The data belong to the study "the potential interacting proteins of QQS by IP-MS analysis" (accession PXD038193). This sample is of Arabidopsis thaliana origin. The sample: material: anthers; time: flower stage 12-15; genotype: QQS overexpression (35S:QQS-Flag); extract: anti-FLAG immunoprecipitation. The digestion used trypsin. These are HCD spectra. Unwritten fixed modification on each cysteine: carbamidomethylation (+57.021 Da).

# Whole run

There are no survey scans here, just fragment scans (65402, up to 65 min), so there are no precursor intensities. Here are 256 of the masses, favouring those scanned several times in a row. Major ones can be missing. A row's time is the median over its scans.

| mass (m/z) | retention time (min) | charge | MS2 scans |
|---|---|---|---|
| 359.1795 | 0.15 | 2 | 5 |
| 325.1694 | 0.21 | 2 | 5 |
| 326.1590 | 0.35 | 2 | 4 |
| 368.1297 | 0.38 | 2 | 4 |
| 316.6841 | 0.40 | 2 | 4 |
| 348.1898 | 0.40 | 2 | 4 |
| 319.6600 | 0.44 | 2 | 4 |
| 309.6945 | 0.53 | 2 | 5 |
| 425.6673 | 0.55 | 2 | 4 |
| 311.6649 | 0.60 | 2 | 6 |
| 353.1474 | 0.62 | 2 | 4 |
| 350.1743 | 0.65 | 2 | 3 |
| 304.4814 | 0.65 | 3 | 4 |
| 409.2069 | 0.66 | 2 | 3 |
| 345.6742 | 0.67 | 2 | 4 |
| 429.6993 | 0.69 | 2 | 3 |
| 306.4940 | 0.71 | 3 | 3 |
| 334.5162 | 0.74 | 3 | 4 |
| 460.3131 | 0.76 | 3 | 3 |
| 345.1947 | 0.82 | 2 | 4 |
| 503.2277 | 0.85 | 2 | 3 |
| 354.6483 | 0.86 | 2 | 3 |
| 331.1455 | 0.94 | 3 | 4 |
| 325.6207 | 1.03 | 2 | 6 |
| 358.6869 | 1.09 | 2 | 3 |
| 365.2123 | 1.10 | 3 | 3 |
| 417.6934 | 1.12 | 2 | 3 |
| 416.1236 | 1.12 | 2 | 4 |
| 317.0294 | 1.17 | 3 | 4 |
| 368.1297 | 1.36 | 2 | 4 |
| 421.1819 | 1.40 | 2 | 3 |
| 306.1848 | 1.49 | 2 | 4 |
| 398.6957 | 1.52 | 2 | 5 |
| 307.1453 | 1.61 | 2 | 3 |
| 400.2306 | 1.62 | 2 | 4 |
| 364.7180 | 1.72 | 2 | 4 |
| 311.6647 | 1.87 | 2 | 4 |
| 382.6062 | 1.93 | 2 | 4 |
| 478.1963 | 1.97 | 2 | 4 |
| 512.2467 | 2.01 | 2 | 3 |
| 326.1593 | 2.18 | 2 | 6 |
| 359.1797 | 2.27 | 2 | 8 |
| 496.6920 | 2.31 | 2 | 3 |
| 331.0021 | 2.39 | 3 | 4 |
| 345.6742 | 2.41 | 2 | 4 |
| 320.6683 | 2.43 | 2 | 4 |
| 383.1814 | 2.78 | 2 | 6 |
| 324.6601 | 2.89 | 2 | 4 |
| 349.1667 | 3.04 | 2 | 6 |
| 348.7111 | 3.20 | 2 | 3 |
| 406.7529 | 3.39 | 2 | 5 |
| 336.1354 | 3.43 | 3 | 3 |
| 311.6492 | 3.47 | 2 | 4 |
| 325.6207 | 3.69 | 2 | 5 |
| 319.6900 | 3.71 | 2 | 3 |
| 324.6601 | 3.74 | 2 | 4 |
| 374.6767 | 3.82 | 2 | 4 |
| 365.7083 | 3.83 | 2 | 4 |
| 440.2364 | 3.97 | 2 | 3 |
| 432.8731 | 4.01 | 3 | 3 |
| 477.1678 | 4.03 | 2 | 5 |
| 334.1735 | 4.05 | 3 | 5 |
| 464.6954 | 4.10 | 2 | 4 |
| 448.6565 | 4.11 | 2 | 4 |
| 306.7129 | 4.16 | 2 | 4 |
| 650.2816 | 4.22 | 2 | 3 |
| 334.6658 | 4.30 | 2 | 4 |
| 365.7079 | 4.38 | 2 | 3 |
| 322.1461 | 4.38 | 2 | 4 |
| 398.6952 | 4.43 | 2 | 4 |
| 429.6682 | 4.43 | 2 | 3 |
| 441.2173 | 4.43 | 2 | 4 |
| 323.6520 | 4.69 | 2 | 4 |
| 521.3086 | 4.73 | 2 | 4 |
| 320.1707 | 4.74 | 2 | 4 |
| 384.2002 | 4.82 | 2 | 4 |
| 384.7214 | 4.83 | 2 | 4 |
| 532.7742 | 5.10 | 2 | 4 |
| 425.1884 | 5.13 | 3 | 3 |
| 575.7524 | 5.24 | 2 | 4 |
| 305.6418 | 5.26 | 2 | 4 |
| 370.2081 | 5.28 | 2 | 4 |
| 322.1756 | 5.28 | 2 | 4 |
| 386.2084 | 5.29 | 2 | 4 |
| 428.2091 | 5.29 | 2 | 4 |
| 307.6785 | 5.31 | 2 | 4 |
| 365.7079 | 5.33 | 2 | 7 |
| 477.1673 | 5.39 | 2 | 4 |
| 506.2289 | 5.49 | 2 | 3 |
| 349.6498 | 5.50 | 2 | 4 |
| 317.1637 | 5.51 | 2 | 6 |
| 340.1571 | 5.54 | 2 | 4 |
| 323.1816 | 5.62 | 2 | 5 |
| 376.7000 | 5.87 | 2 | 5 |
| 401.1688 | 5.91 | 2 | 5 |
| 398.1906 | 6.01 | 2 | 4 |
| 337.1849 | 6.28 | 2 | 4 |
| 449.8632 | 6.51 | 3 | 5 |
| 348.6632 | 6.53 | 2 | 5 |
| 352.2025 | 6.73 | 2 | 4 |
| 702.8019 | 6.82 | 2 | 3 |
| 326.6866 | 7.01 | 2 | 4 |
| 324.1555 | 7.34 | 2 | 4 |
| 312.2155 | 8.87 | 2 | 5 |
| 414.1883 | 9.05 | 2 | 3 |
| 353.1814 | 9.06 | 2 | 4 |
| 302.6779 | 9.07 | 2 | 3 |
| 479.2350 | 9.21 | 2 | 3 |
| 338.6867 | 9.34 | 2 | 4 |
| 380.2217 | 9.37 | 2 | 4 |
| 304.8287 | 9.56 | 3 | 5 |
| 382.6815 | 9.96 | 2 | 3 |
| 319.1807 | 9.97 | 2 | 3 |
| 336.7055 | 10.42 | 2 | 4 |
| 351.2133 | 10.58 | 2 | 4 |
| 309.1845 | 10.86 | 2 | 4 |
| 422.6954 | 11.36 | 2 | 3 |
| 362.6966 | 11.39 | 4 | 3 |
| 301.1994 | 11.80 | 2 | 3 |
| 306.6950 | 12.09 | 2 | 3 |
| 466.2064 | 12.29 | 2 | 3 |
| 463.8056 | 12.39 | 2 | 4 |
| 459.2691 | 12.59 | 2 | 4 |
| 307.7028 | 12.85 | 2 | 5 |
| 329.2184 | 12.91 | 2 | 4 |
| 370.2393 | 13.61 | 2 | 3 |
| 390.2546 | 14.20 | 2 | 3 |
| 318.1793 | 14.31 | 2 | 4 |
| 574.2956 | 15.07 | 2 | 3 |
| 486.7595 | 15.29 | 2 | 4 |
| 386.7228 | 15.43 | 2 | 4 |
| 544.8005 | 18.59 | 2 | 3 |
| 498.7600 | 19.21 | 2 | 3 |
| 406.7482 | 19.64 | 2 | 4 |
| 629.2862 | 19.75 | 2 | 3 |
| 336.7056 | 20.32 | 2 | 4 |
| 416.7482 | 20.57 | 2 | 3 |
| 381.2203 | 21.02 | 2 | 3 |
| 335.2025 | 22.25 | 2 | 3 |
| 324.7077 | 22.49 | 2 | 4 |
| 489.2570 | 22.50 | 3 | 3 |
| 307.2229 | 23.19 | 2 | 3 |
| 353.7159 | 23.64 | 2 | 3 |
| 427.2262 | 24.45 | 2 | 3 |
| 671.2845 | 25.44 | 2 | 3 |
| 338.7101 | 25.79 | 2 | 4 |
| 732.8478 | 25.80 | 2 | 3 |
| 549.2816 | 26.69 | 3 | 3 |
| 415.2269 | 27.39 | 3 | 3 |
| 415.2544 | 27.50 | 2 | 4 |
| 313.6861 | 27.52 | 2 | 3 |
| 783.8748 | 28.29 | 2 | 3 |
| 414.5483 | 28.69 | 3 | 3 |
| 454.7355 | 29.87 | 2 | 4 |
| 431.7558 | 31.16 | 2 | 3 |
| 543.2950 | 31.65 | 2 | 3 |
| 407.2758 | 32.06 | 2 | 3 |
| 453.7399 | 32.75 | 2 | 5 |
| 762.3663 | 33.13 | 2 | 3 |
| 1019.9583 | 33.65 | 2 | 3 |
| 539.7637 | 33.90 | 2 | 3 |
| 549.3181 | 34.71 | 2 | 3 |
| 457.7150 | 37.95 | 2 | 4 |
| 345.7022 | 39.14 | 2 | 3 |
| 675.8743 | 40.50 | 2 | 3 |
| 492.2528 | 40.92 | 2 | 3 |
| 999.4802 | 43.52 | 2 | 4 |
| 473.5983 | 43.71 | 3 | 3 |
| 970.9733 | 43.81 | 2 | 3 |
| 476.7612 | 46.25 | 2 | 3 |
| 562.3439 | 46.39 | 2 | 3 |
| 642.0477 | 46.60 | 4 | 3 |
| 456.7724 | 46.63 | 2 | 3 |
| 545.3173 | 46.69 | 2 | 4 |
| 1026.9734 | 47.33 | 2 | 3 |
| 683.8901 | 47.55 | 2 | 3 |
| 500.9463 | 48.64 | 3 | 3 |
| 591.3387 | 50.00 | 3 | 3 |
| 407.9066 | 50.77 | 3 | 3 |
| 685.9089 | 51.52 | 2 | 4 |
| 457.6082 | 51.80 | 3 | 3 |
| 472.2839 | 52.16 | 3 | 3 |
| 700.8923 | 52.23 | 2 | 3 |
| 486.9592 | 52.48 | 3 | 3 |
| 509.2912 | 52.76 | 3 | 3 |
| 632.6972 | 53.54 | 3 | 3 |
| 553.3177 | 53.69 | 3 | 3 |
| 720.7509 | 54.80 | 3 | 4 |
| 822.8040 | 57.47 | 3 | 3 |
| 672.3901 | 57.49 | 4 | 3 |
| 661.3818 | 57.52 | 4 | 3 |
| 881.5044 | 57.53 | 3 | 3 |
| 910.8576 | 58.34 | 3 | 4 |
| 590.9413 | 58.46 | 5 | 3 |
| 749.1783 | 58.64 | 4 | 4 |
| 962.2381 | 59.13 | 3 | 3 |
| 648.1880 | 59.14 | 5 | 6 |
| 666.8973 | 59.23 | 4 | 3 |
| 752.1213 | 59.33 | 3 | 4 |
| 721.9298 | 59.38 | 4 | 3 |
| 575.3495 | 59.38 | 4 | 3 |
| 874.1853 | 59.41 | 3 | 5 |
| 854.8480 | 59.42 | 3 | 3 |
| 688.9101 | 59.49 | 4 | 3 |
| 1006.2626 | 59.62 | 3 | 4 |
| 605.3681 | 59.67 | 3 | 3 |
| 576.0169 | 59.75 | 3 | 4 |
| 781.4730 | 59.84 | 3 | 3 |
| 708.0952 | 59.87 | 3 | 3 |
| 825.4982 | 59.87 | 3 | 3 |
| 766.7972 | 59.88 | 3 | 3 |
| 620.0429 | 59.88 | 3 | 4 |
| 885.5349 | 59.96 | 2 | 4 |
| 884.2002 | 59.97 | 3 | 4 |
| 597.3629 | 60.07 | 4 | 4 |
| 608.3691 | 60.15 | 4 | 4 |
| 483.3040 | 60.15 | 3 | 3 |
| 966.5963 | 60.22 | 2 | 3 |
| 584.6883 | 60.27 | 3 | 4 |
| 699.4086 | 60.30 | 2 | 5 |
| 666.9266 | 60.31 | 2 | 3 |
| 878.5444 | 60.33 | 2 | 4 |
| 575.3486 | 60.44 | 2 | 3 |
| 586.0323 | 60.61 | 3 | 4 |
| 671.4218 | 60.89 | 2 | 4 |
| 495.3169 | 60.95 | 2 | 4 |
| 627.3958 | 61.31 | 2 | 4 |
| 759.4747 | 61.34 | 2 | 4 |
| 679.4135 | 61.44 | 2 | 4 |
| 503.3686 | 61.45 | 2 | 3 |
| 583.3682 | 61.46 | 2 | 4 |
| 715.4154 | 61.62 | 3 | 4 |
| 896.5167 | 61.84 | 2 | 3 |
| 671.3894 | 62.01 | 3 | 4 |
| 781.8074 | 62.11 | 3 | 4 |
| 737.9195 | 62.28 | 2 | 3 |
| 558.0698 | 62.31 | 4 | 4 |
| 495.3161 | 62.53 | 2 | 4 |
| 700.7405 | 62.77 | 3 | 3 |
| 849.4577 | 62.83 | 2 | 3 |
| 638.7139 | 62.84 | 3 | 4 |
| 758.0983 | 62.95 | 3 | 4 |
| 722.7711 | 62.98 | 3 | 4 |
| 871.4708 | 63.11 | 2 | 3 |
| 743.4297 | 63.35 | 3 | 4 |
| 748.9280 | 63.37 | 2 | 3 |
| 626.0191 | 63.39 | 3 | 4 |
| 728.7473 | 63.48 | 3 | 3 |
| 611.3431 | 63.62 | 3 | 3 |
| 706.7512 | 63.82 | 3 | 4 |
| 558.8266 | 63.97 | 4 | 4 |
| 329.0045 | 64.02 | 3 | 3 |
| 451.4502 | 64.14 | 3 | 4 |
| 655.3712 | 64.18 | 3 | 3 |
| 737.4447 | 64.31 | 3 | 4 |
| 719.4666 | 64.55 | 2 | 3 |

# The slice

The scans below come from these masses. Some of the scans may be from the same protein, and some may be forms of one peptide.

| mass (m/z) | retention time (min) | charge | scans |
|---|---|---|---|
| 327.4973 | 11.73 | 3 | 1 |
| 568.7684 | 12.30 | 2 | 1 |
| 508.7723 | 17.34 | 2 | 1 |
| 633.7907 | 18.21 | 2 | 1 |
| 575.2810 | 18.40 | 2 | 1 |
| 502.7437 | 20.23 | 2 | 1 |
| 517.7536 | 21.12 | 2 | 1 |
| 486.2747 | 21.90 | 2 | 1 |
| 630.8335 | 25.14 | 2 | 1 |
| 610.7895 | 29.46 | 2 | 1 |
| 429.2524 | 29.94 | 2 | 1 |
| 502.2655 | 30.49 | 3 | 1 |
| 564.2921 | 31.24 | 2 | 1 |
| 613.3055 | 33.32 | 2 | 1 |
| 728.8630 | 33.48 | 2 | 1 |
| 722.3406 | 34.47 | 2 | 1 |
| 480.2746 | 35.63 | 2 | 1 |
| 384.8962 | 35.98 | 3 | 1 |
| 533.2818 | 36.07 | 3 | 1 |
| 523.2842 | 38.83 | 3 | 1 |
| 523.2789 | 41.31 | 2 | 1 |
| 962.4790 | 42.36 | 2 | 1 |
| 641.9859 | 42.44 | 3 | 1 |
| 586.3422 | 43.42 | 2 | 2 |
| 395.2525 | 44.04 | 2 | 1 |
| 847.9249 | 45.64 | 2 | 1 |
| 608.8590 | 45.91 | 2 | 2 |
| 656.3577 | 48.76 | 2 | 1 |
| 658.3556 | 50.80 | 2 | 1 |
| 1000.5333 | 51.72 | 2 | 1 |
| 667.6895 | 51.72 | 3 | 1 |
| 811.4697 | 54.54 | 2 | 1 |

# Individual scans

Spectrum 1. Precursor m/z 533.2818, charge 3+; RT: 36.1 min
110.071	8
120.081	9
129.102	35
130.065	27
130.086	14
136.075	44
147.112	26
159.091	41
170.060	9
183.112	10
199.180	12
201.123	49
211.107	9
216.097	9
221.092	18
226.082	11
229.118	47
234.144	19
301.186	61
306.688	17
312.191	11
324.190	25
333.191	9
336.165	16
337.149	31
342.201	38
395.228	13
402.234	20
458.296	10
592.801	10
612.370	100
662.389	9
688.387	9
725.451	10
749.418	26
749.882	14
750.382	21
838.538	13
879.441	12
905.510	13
Peptide call: VSQVHIDMPTLTEK (80%)
Source protein: Pyruvate kinase (At2g36580, Q9SJQ0), if the peptide is right
Ions assigned:
129.102	y1-H2O
147.112	y1
750.382	y13++ 13C
130.086	y1-NH3
749.882	y13++
592.801	y10++
688.387	y6
110.071	immonium H

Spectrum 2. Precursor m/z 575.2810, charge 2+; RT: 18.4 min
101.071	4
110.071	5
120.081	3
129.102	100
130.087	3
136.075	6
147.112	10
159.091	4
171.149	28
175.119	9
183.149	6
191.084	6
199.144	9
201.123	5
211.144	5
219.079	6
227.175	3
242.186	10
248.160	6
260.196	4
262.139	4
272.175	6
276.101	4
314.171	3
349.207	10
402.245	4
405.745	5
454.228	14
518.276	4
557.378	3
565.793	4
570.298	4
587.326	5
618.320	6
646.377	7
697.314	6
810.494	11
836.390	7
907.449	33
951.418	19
Peptide call: VVDSMTDNLR (99%)
Source protein: Pyruvate kinase (At2g36580, Q9SJQ0)
Ions assigned:
171.149	a2
951.418	y8
199.144	b2
175.119	y1
836.390	y7
618.320	y5
402.245	y3
314.171	b3

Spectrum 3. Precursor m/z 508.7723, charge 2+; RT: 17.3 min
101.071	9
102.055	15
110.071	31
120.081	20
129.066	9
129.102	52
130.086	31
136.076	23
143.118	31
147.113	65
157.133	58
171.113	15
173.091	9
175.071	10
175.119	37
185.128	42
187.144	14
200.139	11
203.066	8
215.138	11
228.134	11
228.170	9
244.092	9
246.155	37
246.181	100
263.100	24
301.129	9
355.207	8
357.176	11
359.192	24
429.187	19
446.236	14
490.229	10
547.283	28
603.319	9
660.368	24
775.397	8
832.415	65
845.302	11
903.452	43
Peptide call: IAGDLTGVDR (99%)
Source protein: 5'-deoxynucleotidase (C24_LOCUS2574, A0A5S9VYD3)
Ions assigned:
832.415	y8
157.133	a2
903.452	y9
185.128	b2
175.119	y1
547.283	y5
660.368	y6
446.236	y4
357.176	b4
244.092	int(AGD)
775.397	y7

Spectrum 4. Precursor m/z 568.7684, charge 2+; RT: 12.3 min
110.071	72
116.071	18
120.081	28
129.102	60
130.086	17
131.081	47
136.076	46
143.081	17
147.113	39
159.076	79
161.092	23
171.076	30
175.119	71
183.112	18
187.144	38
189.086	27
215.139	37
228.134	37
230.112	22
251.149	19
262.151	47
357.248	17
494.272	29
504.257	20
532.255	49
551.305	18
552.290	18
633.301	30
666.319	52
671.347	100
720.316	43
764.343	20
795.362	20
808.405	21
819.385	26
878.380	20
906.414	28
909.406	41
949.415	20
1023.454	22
Peptide call: INNEGDTAFR (99%)
Source protein: P-loop containing nucleoside triphosphate hydrolases superfamily protein (EMB2765, Q8L5Y4)
Ions assigned:
175.119	y1
666.319	y6
909.406	y8
228.134	b2
494.272	y4
120.081	immonium F
1023.454	y9
795.362	y7

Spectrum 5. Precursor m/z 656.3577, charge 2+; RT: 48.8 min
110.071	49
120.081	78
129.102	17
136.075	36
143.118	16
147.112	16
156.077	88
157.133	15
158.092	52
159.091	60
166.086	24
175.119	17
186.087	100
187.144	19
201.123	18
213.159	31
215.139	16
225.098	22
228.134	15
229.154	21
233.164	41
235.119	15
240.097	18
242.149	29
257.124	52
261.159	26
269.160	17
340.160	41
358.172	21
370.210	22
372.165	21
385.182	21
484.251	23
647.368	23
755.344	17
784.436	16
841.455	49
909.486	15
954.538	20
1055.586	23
Peptide call: NAATLGGPLFTLH (99%)
Source protein: Pyruvate kinase (At2g36580, Q9SJQ0)
Ions assigned:
186.087	b2
156.077	y1
120.081	immonium F
257.124	b3
158.092	a2
841.455	y8
110.071	immonium H
233.164	int(LF-CO)
340.160	b4-H2O
261.159	int(LF)
1055.586	y10
370.210	y3
358.172	b4
954.538	y9
187.144	int(TL-CO)
240.097	b3-NH3
269.160	y2
215.139	int(TL)
784.436	y7
228.134	int(LGG)

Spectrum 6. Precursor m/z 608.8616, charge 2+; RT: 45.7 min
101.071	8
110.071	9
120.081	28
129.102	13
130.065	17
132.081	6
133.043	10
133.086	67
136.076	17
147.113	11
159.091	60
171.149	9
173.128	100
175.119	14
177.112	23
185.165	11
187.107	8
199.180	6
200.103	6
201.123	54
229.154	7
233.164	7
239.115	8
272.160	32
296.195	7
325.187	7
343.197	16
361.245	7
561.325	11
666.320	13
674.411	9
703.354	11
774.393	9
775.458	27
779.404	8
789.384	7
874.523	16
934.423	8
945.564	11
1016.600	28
Peptide call: SIAAVTLAETLK (99%)
Source protein: Protein KTI12 homolog (KTI12, Q9LMH0)
Ions assigned:
173.128	a2
201.123	b2
272.160	b3
1016.600	y10
775.458	y7
874.523	y8
343.197	b4
129.102	y1-H2O
561.325	y5
147.113	y1
945.564	y9
674.411	y6
361.245	y3
325.187	b4-H2O

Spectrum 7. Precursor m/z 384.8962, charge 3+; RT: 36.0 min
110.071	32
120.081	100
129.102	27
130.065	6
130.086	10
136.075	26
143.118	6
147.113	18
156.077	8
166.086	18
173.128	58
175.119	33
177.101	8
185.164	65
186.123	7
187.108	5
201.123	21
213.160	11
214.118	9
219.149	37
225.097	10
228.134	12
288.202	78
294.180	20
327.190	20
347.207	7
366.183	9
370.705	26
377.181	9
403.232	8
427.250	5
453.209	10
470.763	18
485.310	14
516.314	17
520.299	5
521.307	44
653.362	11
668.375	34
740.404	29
Peptide call: LVSLSHLDLR (99%)
Source protein: Leucine-rich repeat-containing N-terminal plant-type domain-containing protein (At5g12940, A0A5S9Y5U7)
Ions assigned:
288.202	y2
185.164	a2
173.128	int(SL-CO)
175.119	y1
110.071	immonium H
740.404	y6
370.705	y6++
201.123	int(SL)
327.190	y5++
470.763	y8++
516.314	y4
213.160	b2
225.097	int(SH)
453.209	int(SHLD)
403.232	y3
520.299	y9++
427.250	y7++
187.108	int(VS)

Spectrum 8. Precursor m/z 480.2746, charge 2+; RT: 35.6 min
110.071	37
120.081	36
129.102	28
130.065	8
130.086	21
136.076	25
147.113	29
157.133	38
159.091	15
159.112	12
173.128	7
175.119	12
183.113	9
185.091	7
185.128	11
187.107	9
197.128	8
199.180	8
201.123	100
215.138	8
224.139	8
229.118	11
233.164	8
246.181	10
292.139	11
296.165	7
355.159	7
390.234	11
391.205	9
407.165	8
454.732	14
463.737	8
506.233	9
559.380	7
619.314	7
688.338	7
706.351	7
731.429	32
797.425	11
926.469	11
Peptide call: DLGDLSIVK (99%)
Source protein: P-loop containing nucleoside triphosphate hydrolases superfamily protein (EMB2765, Q8L5Y4)
Ions assigned:
201.123	a2
731.429	y7
147.113	y1
129.102	y1-H2O
130.086	y1-NH3
229.118	b2
246.181	y2
215.138	y4-NH3++
559.380	y5
Probably co-isolated: DPGHVLSVAIEGNHVGSVK, charge 4, m/z 479.51; its peaks: y4 390.234, b4 407.165, b5 506.233, b6 619.314, b7 706.351, y8 797.425, y9 926.469

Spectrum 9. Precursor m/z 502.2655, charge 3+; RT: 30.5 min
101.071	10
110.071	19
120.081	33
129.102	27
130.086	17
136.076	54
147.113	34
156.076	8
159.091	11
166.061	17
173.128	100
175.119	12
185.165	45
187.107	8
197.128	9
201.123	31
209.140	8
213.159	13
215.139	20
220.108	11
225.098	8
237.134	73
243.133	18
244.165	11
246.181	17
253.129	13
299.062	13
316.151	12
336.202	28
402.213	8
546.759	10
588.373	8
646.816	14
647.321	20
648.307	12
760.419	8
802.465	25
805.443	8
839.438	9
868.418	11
Peptide call: VLTVSHGYSWEVK (90%)
Source protein: Starch synthase 2, chloroplastic/amyloplastic (SS2, Q9MAC8)
Ions assigned:
136.076	immonium Y
185.165	a2
147.113	y1
129.102	y1-H2O
647.321	y11++ 13C
110.071	immonium H
130.086	y1-NH3
246.181	y2
646.816	y11++
213.159	b2
868.418	y7
159.091	immonium W
546.759	y9++
839.438	b8-H2O

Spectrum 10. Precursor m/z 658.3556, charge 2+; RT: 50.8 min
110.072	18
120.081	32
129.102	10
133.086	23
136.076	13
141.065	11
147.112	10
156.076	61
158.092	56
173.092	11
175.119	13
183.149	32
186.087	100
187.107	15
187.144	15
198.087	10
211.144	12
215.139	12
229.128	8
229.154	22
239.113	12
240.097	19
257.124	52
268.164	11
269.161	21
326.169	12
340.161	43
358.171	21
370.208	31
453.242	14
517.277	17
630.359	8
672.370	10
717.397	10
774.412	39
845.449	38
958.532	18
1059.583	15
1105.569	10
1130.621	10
Peptide call: NAATLAGSLFTLH (99%)
Source protein: a variant or close relative of Pyruvate kinase (At2g36580, Q9SJQ0)
Ions assigned:
186.087	b2
156.076	y1
158.092	a2
257.124	b3
340.161	b4-H2O
774.412	y7
845.449	y8
120.081	immonium F
370.208	y3
269.161	y2
358.171	b4
240.097	b3-NH3
958.532	y9
110.072	immonium H
517.277	y4
187.144	int(TL-CO)
1059.583	y10
453.242	b5-H2O
215.139	int(TL)
239.113	b3-H2O
173.092	int(AT)
717.397	y6
1130.621	y11
630.359	y5
229.128	a3

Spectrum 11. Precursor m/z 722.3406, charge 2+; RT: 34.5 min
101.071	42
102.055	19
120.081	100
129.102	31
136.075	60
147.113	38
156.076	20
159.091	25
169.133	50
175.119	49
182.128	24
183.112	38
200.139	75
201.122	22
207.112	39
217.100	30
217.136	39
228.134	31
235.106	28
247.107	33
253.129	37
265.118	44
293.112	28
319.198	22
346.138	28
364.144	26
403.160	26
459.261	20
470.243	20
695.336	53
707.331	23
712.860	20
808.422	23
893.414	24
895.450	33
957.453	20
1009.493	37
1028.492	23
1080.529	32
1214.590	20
Peptide call: FSEANSLYELDR (99%)
Source protein: Protein KTI12 homolog (KTI12, Q9LMH0)
Ions assigned:
120.081	immonium F
136.075	immonium Y
695.336	y5
175.119	y1
207.112	a2
1009.493	y8
895.450	y7
1080.529	y9
217.100	b2-H2O
235.106	b2
346.138	b3-H2O
808.422	y6
102.055	immonium E

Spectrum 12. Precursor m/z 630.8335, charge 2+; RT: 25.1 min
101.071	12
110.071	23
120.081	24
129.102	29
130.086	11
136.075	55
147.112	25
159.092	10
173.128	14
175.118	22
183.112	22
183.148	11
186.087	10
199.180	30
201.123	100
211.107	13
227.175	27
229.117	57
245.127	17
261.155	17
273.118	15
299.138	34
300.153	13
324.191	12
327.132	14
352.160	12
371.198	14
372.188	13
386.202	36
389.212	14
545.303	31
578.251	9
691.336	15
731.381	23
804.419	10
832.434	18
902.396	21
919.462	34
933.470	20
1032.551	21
Peptide call: EVISTWGVQNK (99%)
Source protein: Pyruvate kinase (At2g36580, Q9SJQ0)
Ions assigned:
201.123	a2
229.117	b2
919.462	y8
545.303	y5
129.102	y1-H2O
147.112	y1
731.381	y6
1032.551	y9
832.434	y7
261.155	y2
389.212	y3
372.188	y3-NH3
211.107	b2-H2O
101.071	immonium Q
324.191	b3-H2O
130.086	y1-NH3
159.092	immonium W

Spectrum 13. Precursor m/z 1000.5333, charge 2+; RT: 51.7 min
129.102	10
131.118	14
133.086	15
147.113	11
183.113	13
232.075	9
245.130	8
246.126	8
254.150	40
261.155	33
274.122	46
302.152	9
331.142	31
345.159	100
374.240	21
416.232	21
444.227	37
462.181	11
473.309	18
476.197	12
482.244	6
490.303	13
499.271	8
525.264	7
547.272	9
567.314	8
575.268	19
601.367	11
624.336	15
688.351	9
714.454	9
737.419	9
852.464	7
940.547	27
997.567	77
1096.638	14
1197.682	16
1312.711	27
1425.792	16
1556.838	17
Peptide call: LCAVMLDTVGPELQVINK (99%)
Source protein: Pyruvate kinase (At2g36580, Q9SJQ0)
Ions assigned:
345.159	b3
997.567	y9
274.122	b2
254.150	int(VGP)
444.227	b4
261.155	y2
331.142	int(CAV)
940.547	y8
1312.711	y12
416.232	a4
374.240	y3
575.268	b5
473.309	y4
1556.838	y14
1425.792	y13
1197.682	y11
1096.638	y10
601.367	y5
147.113	y1
462.181	int(CAVM)
129.102	y1-H2O
714.454	y6
302.152	int(AVM)
688.351	b6
232.075	int(CA)
547.272	a5
245.130	int(ML)
567.314	int(PELQV)
246.126	a2

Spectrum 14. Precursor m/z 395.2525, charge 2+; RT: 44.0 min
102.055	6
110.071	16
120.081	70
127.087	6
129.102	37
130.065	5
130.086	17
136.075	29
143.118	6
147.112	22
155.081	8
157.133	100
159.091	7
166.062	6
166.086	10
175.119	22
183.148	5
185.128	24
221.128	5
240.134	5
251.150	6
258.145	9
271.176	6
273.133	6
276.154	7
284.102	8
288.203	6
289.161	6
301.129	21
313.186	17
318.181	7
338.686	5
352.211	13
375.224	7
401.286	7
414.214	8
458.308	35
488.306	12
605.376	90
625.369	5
Peptide call: AIFGLLR (95%)
Source protein: ARF guanine-nucleotide exchange factor GNOM (GN, Q42510)
Ions assigned:
157.133	a2
605.376	y5
120.081	immonium F
458.308	y4
185.128	b2
175.119	y1
401.286	y3
318.181	int(IFG)
288.203	y2
271.176	y2-NH3

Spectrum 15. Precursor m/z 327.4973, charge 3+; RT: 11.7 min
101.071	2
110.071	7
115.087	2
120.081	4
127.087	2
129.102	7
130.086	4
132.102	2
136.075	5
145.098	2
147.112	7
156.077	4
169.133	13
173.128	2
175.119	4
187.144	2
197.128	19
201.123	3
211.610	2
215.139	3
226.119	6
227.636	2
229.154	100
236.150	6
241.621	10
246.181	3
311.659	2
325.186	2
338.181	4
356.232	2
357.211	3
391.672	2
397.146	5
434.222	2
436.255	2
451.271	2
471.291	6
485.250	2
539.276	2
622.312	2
Peptide call: VVCHFYR (90%)
Source protein: Thioredoxin domain-containing protein 9 homolog (At2g18990, O64628)
Ions assigned:
110.071	immonium H
136.075	immonium Y
338.181	y2
120.081	immonium F
175.119	y1
311.659	y4++
485.250	y3
622.312	y4
391.672	y5++

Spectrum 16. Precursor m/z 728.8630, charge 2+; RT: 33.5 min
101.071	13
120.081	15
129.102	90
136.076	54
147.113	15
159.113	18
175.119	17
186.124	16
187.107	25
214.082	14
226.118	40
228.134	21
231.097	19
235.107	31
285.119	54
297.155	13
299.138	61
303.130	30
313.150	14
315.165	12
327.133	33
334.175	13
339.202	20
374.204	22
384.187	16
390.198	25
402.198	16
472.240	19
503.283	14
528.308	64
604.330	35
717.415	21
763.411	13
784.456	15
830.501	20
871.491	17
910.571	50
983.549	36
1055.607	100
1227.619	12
Peptide call: YYMQSPEILANK (90%)
Source protein: ARF guanine-nucleotide exchange factor GNOM (GN, Q42510)
Ions assigned:
129.102	y1-H2O
299.138	a2
136.076	immonium Y
327.133	b2
871.491	y8
784.456	y7
147.113	y1
101.071	immonium Q
315.165	y3-NH3
Probably co-isolated: VSGSAPQLITIGADK, charge 2, m/z 728.91; its peaks: b2 187.107, y4 390.198, b5 402.198, y5 503.283, y6 604.330, y7 717.415, y8 830.501, y10 1055.607

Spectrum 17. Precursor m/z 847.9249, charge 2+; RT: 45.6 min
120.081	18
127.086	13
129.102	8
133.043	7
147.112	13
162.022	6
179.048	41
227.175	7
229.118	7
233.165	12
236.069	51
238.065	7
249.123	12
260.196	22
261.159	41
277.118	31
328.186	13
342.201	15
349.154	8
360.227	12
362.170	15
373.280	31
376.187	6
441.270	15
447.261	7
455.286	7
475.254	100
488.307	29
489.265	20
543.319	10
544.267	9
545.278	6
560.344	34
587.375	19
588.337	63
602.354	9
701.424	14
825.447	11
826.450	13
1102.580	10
Peptide call: FEVTDPASEEVVLMK as its M+1 isotope (55%)
Source protein: ARF guanine-nucleotide exchange factor GNOM (GN, Q42510) (or a close relative), if the peptide is right
Ions assigned:
277.118	b2
120.081	immonium F
147.112	y1
249.123	a2
1102.580	y10
129.102	y1-H2O
376.187	b3

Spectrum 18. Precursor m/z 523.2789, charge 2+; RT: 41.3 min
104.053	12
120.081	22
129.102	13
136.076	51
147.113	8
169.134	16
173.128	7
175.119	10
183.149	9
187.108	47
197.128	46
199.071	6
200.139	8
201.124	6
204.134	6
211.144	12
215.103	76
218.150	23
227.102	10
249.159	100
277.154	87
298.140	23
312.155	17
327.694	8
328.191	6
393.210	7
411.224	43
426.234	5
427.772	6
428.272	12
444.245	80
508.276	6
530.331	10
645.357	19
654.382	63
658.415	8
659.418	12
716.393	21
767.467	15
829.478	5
Peptide call: ESLADELLR (90%)
Source protein: ARF guanine-nucleotide exchange factor GNOM (GN, Q42510)
Ions assigned:
716.393	y6
645.357	y5
312.155	b3-H2O
530.331	y4
175.119	y1
199.071	b2-H2O
829.478	y7

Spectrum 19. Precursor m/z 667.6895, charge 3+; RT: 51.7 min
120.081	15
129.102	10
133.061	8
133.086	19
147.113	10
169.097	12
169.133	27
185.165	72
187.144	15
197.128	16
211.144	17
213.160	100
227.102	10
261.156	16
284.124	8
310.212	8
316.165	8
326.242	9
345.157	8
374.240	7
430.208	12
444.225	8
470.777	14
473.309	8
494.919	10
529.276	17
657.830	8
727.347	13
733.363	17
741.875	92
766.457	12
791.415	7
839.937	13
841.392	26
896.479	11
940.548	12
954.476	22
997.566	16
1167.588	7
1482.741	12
Peptide call: LCAVMLDTVGPELQVINK as its M+1 isotope (90%)
Source protein: Pyruvate kinase (At2g36580, Q9SJQ0)
Ions assigned:
997.566	y9
261.156	y2
470.777	y8++
940.548	y8
147.113	y1
129.102	y1-H2O
345.157	b3
473.309	y4
444.225	b4
374.240	y3

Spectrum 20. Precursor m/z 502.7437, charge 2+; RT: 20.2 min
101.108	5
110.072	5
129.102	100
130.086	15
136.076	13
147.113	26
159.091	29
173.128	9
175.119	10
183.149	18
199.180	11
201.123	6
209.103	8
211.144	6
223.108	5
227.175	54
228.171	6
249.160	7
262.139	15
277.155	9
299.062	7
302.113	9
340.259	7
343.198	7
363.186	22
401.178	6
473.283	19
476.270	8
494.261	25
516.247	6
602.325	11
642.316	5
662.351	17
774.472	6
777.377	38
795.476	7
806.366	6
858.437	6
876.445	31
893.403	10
Peptide call: ESWEGLQR (90%)
Source protein: Starch synthase 2, chloroplastic/amyloplastic (SS2, Q9MAC8)
Ions assigned:
159.091	immonium W
473.283	y4
602.325	y5
175.119	y1
Probably co-isolated: KVDWLTDK, charge 2, m/z 502.77; its peaks: y1 147.113, b2 228.171, y2 262.139, b3 343.198, y3 363.186, y4 476.270, y5 662.351, y6 777.377, b7 858.437, y7 876.445

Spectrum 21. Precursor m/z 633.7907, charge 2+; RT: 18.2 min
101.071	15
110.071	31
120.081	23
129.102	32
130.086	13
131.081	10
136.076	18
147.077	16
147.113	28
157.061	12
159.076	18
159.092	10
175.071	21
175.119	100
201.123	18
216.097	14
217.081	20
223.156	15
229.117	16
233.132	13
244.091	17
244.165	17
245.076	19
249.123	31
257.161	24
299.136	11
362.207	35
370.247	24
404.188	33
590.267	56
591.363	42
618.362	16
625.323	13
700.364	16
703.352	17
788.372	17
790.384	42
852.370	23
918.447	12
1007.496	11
Peptide call: SSSSQSIWGGDR (99%)
Source protein: E3 ubiquitin-protein ligase UPL1 (UPL1, Q8GY23)
Ions assigned:
175.119	y1
590.267	y5
790.384	y7
404.188	y4
175.071	b2
244.091	b3-H2O
703.352	y6
147.077	a2
101.071	immonium Q
157.061	b2-H2O
918.447	y8
159.092	immonium W

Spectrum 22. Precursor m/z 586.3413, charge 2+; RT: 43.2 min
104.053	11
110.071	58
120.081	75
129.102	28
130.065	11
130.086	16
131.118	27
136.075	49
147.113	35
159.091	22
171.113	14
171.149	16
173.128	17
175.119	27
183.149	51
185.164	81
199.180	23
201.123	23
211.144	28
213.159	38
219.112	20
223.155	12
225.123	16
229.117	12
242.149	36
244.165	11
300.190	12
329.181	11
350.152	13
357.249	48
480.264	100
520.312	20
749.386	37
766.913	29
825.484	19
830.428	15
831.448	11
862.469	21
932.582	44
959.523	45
Peptide call: IVPLCELSIK (90%)
Source protein: Serine carboxypeptidase-like 49 (SCPL49, P32826)
Ions assigned:
480.264	y8++
185.164	a2
959.523	y8
213.159	b2
749.386	y6
147.113	y1
129.102	y1-H2O
862.469	y7
130.086	y1-NH3

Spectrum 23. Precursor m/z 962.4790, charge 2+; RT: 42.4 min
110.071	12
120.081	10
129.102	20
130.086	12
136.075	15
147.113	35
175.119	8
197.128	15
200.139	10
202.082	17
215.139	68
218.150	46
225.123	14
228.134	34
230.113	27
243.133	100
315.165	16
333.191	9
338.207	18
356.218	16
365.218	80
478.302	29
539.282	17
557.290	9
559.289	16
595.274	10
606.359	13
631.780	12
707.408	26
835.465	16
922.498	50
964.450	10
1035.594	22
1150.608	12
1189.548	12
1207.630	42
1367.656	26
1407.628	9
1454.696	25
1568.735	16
Peptide call: ELLNSCGDLSQTQIFAK (99%)
Source protein: Pyruvate kinase (At2g36580, Q9SJQ0)
Ions assigned:
243.133	b2
365.218	y3
215.139	a2
922.498	y8
218.150	y2
1207.630	y11
147.113	y1
228.134	int(LN)
478.302	y4
230.113	int(QT)
707.408	y6
1367.656	y12
1454.696	y13
129.102	y1-H2O
338.207	b3-H2O
539.282	b5-H2O
202.082	int(NS)
315.165	int(LNS)
835.465	y7
1568.735	y14
356.218	b3
225.123	b2-H2O
606.359	y5
1150.608	y10
130.086	y1-NH3
200.139	y2-H2O
120.081	immonium F
557.290	b5

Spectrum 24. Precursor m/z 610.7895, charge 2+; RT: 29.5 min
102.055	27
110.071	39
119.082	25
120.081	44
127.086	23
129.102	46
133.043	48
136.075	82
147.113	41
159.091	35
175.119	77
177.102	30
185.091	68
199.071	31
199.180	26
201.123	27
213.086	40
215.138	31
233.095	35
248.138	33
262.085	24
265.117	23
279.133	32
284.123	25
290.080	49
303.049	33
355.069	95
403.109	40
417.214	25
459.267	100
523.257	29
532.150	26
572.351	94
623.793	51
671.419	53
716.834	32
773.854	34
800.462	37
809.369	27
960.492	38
Peptide call: EMCEVLGGGLR (99%)
Source protein: 5'-deoxynucleotidase (C24_LOCUS2574, A0A5S9VYD3)
Ions assigned:
459.267	y5
572.351	y6
175.119	y1
671.419	y7
133.043	immonium C(cam)
403.109	b3-H2O
960.492	y9
800.462	y8
233.095	a2
102.055	a1
532.150	b4-H2O

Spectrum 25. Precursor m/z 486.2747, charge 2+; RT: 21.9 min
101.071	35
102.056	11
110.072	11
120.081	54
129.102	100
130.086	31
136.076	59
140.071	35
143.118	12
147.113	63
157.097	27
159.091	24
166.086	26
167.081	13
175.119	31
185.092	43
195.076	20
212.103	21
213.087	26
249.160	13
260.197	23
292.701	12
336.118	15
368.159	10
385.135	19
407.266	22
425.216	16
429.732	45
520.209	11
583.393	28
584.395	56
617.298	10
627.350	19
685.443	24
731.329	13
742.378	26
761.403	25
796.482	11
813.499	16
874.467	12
Peptide call: LPSAVEIDK (90%)
Source protein: Signal recognition particle 19 kDa protein (SRP19, Q943Z6)
Ions assigned:
129.102	y1-H2O
147.113	y1
429.732	y8++
130.086	y1-NH3
761.403	y7
102.056	immonium E

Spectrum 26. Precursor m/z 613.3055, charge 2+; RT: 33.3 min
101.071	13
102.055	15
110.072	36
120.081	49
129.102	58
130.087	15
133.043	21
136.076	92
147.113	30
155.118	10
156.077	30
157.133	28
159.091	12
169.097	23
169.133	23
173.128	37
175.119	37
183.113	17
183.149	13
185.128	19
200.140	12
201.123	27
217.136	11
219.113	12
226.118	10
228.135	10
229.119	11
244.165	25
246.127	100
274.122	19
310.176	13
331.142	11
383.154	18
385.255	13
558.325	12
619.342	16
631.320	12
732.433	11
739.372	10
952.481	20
Peptide call: CLGGVDGINLAH (50%)
Source protein: ARF guanine-nucleotide exchange factor GNOM (GN, Q42510), if the peptide is right
Ions assigned:
246.127	a2
110.072	immonium H
156.077	y1
133.043	a1
952.481	y10
274.122	b2
331.142	b3
739.372	y7
228.135	int(LGG)

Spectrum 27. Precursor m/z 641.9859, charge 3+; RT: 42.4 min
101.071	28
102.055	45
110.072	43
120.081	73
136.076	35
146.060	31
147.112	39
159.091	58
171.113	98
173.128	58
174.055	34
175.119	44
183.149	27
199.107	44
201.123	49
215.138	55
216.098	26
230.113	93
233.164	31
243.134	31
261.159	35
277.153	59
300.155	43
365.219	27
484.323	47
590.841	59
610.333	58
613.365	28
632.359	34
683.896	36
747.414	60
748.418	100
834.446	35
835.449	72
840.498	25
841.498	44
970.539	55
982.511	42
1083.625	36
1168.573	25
Same neutral mass as scan 23, in a different charge state and at about the same time. Recurring here: that scan's b2, y1 and y3.
Peptide call: ELLNSCGDLSQTQIFAK (60%)
Source protein: Pyruvate kinase (At2g36580, Q9SJQ0), if the peptide is right
Ions assigned:
120.081	immonium F
215.138	a2
201.123	y2-NH3
102.055	a1
147.112	y1
243.134	b2
101.071	immonium Q
365.219	y3

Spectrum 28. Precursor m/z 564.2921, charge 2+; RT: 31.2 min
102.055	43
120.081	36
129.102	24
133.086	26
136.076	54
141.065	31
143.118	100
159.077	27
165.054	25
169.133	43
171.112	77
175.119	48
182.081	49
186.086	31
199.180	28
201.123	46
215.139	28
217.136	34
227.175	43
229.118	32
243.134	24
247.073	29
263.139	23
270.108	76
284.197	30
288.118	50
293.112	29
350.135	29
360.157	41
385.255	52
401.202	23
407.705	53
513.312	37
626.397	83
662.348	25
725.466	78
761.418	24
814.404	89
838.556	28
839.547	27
Peptide call: KGDTIFVGQY (85%)
Source protein: Pyruvate kinase (At2g36580, Q9SJQ0)
Ions assigned:
136.076	immonium Y
182.081	y1
120.081	immonium F
350.135	y3-NH3
293.112	y2-NH3
662.348	b6
761.418	b7

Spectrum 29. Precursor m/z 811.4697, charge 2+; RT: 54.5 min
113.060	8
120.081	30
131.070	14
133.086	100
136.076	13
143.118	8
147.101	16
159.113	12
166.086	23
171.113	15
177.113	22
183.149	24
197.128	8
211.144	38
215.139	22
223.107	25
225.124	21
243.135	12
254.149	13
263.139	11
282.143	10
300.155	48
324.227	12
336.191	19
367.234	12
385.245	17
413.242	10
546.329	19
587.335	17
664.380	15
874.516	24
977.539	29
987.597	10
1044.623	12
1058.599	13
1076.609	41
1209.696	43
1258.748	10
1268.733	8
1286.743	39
Peptide call: ELGLPVRPDVPLIGF (99%)
Source protein: Starch synthase 2, chloroplastic/amyloplastic (SS2, Q9MAC8)
Ions assigned:
300.155	b3
1209.696	y11
1076.609	b10
1286.743	b12
211.144	int(LP)
120.081	immonium F
977.539	b9
223.107	y2
183.149	int(LP-CO)
166.086	y1
215.139	a2
225.124	b2-H2O
336.191	y3
546.329	y5
587.335	b11++
385.245	a4
171.113	int(LG)
664.380	int(PVRPDV)
1058.599	b10-H2O
243.135	b2
367.234	int(GLPV)
324.227	int(PLI)
1258.748	a12
282.143	b3-H2O
413.242	b4
143.118	int(LG-CO)
197.128	int(PV)
1268.733	b12-H2O

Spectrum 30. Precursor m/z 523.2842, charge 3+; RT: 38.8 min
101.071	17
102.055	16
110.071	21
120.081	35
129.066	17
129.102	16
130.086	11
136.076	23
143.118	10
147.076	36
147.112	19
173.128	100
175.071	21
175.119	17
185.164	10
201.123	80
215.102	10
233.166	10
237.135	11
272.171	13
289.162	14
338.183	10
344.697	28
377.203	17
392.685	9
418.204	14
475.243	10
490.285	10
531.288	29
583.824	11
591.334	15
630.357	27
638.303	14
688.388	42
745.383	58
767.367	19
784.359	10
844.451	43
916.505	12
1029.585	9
Peptide call: SSQVHIDLPTLTEK (99%)
Source protein: a variant or close relative of Pyruvate kinase (At2g36580, Q9SJQ0)
Ions assigned:
688.388	y6
147.076	a2
344.697	y6++
110.071	immonium H
175.071	b2
147.112	y1
767.367	b7
377.203	y3
101.071	immonium Q
102.055	immonium E
129.102	y1-H2O
591.334	y5
916.505	y8
583.824	y10++
237.135	y4-NH3++
130.086	y1-NH3
490.285	y4
1029.585	y9

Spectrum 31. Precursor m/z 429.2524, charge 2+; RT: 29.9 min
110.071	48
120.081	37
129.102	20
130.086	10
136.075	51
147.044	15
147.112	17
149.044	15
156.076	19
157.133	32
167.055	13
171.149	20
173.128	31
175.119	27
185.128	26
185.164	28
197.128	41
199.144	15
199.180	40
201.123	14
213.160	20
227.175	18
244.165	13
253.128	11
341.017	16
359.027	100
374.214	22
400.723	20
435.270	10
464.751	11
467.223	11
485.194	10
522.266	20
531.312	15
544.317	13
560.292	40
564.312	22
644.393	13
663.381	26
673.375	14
Peptide call: ALIWAAGR (98%)
Source protein: ARF guanine-nucleotide exchange factor GNOM (GN, Q42510)
Ions assigned:
560.292	y5
157.133	a2
175.119	y1
185.128	b2
374.214	y4
673.375	y6

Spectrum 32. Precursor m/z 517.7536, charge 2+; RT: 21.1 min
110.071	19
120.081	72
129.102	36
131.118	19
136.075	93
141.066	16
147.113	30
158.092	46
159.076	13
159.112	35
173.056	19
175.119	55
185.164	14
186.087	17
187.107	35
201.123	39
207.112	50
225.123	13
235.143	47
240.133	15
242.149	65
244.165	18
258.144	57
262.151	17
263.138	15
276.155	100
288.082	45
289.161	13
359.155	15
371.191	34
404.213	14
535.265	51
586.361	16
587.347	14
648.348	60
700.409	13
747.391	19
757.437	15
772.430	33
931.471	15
Peptide call: GDDVICISR (45%); alternatively GDDVICLSR (45%)
I/L variants: identical fragment masses.
Source protein: Pyruvate kinase (At2g36580, Q9SJQ0)
Ions assigned, assuming the first:
648.348	y5
175.119	y1
535.265	y4
158.092	y1-NH3
288.082	b3
173.056	b2
262.151	y2

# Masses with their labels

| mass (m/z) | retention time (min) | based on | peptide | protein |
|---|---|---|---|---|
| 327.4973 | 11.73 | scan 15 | VVCHFYR | At2g18990 |
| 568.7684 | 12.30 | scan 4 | INNEGDTAFR | P-loop containing nucleoside triphosphate hydrolases superfamily protein (Q8L5Y4) |
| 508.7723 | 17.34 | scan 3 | IAGDLTGVDR | 5'-deoxynucleotidase (A0A5S9VYD3) |
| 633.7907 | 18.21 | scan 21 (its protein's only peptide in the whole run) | SSSSQSIWGGDR | UPL1 (rests on one peptide) |
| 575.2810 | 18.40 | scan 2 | VVDSMTDNLR | Pyruvate kinase (Q9SJQ0) |
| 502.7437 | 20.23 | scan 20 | ESWEGLQR | SS2 |
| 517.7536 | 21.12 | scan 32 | GDDVICISR (I or L uncertain) | Pyruvate kinase (Q9SJQ0) |
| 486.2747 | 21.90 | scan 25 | LPSAVEIDK | SRP19 |
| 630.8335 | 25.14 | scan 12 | EVISTWGVQNK | Pyruvate kinase (Q9SJQ0) |
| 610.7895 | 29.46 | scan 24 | EMCEVLGGGLR | 5'-deoxynucleotidase (A0A5S9VYD3) |
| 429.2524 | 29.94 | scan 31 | ALIWAAGR | GN |
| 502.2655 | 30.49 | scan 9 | VLTVSHGYSWEVK | SS2 |
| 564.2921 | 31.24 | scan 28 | KGDTIFVGQY | Pyruvate kinase (Q9SJQ0) |
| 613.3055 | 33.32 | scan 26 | CLGGVDGINLAH (uncertain) | GN, if the peptide is right |
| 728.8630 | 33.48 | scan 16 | YYMQSPEILANK | GN |
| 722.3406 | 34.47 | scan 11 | FSEANSLYELDR | KTI12 |
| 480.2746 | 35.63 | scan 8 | DLGDLSIVK | P-loop containing nucleoside triphosphate hydrolases superfamily protein (Q8L5Y4) |
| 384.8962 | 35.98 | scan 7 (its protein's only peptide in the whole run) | LVSLSHLDLR | Leucine-rich repeat-containing N-terminal plant-type domain-containing protein (A0A5S9Y5U7) (rests on one peptide) |
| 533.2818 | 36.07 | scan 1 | VSQVHIDMPTLTEK (uncertain) | Pyruvate kinase (Q9SJQ0), if the peptide is right |
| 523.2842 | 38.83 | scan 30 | SSQVHIDLPTLTEK | a variant or close relative of Pyruvate kinase (Q9SJQ0) |
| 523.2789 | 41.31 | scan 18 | ESLADELLR | GN |
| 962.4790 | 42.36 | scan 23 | ELLNSCGDLSQTQIFAK | Pyruvate kinase (Q9SJQ0) |
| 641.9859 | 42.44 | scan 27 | ELLNSCGDLSQTQIFAK (uncertain) | Pyruvate kinase (Q9SJQ0), if the peptide is right |
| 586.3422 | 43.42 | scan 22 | IVPLCELSIK | SCPL49 |
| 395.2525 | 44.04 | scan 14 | AIFGLLR | GN |
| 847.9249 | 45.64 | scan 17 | FEVTDPASEEVVLMK as its M+1 isotope (uncertain) | GN (or a close relative), if the peptide is right |
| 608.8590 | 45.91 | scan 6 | SIAAVTLAETLK | KTI12 |
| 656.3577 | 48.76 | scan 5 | NAATLGGPLFTLH | Pyruvate kinase (Q9SJQ0) |
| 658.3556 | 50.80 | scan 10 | NAATLAGSLFTLH | a variant or close relative of Pyruvate kinase (Q9SJQ0) |
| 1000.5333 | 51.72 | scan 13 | LCAVMLDTVGPELQVINK | Pyruvate kinase (Q9SJQ0) |
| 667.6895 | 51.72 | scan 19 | LCAVMLDTVGPELQVINK as its M+1 isotope | Pyruvate kinase (Q9SJQ0) |
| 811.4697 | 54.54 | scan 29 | ELGLPVRPDVPLIGF | SS2 |

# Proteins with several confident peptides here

- Scans 2, 5, 10, 12, 13, 19, 23, 28, 30 and 32: 9 peptides of Pyruvate kinase (At2g36580, Q9SJQ0) or of its close relatives. Scans 1 and 27 may belong here too.
- Scans 3 and 24: 2 peptides of 5'-deoxynucleotidase (C24_LOCUS2574, A0A5S9VYD3). These scans cover residues 117-126 and 167-177 of its 258 residues.
- Scans 4 and 8: 2 peptides of P-loop containing nucleoside triphosphate hydrolases superfamily protein (EMB2765, Q8L5Y4). These scans cover residues 541-550 and 1214-1222 of its 1509 residues.
- Scans 6 and 11: 2 peptides of Protein KTI12 homolog (KTI12, Q9LMH0). These scans cover residues 15-26 and 204-215 of its 302 residues.
- Scans 9, 20 and 29: 3 peptides of Starch synthase 2, chloroplastic/amyloplastic (SS2, Q9MAC8). These scans cover residues 519-531, 597-611 and 758-765 of its 792 residues.
- Scans 14, 16, 18 and 31: 4 peptides of ARF guanine-nucleotide exchange factor GNOM (GN, Q42510). These scans cover residues 673-684, 1012-1019, 1079-1085 and 1095-1103 of its 1451 residues. Scans 17 and 26 may belong here too.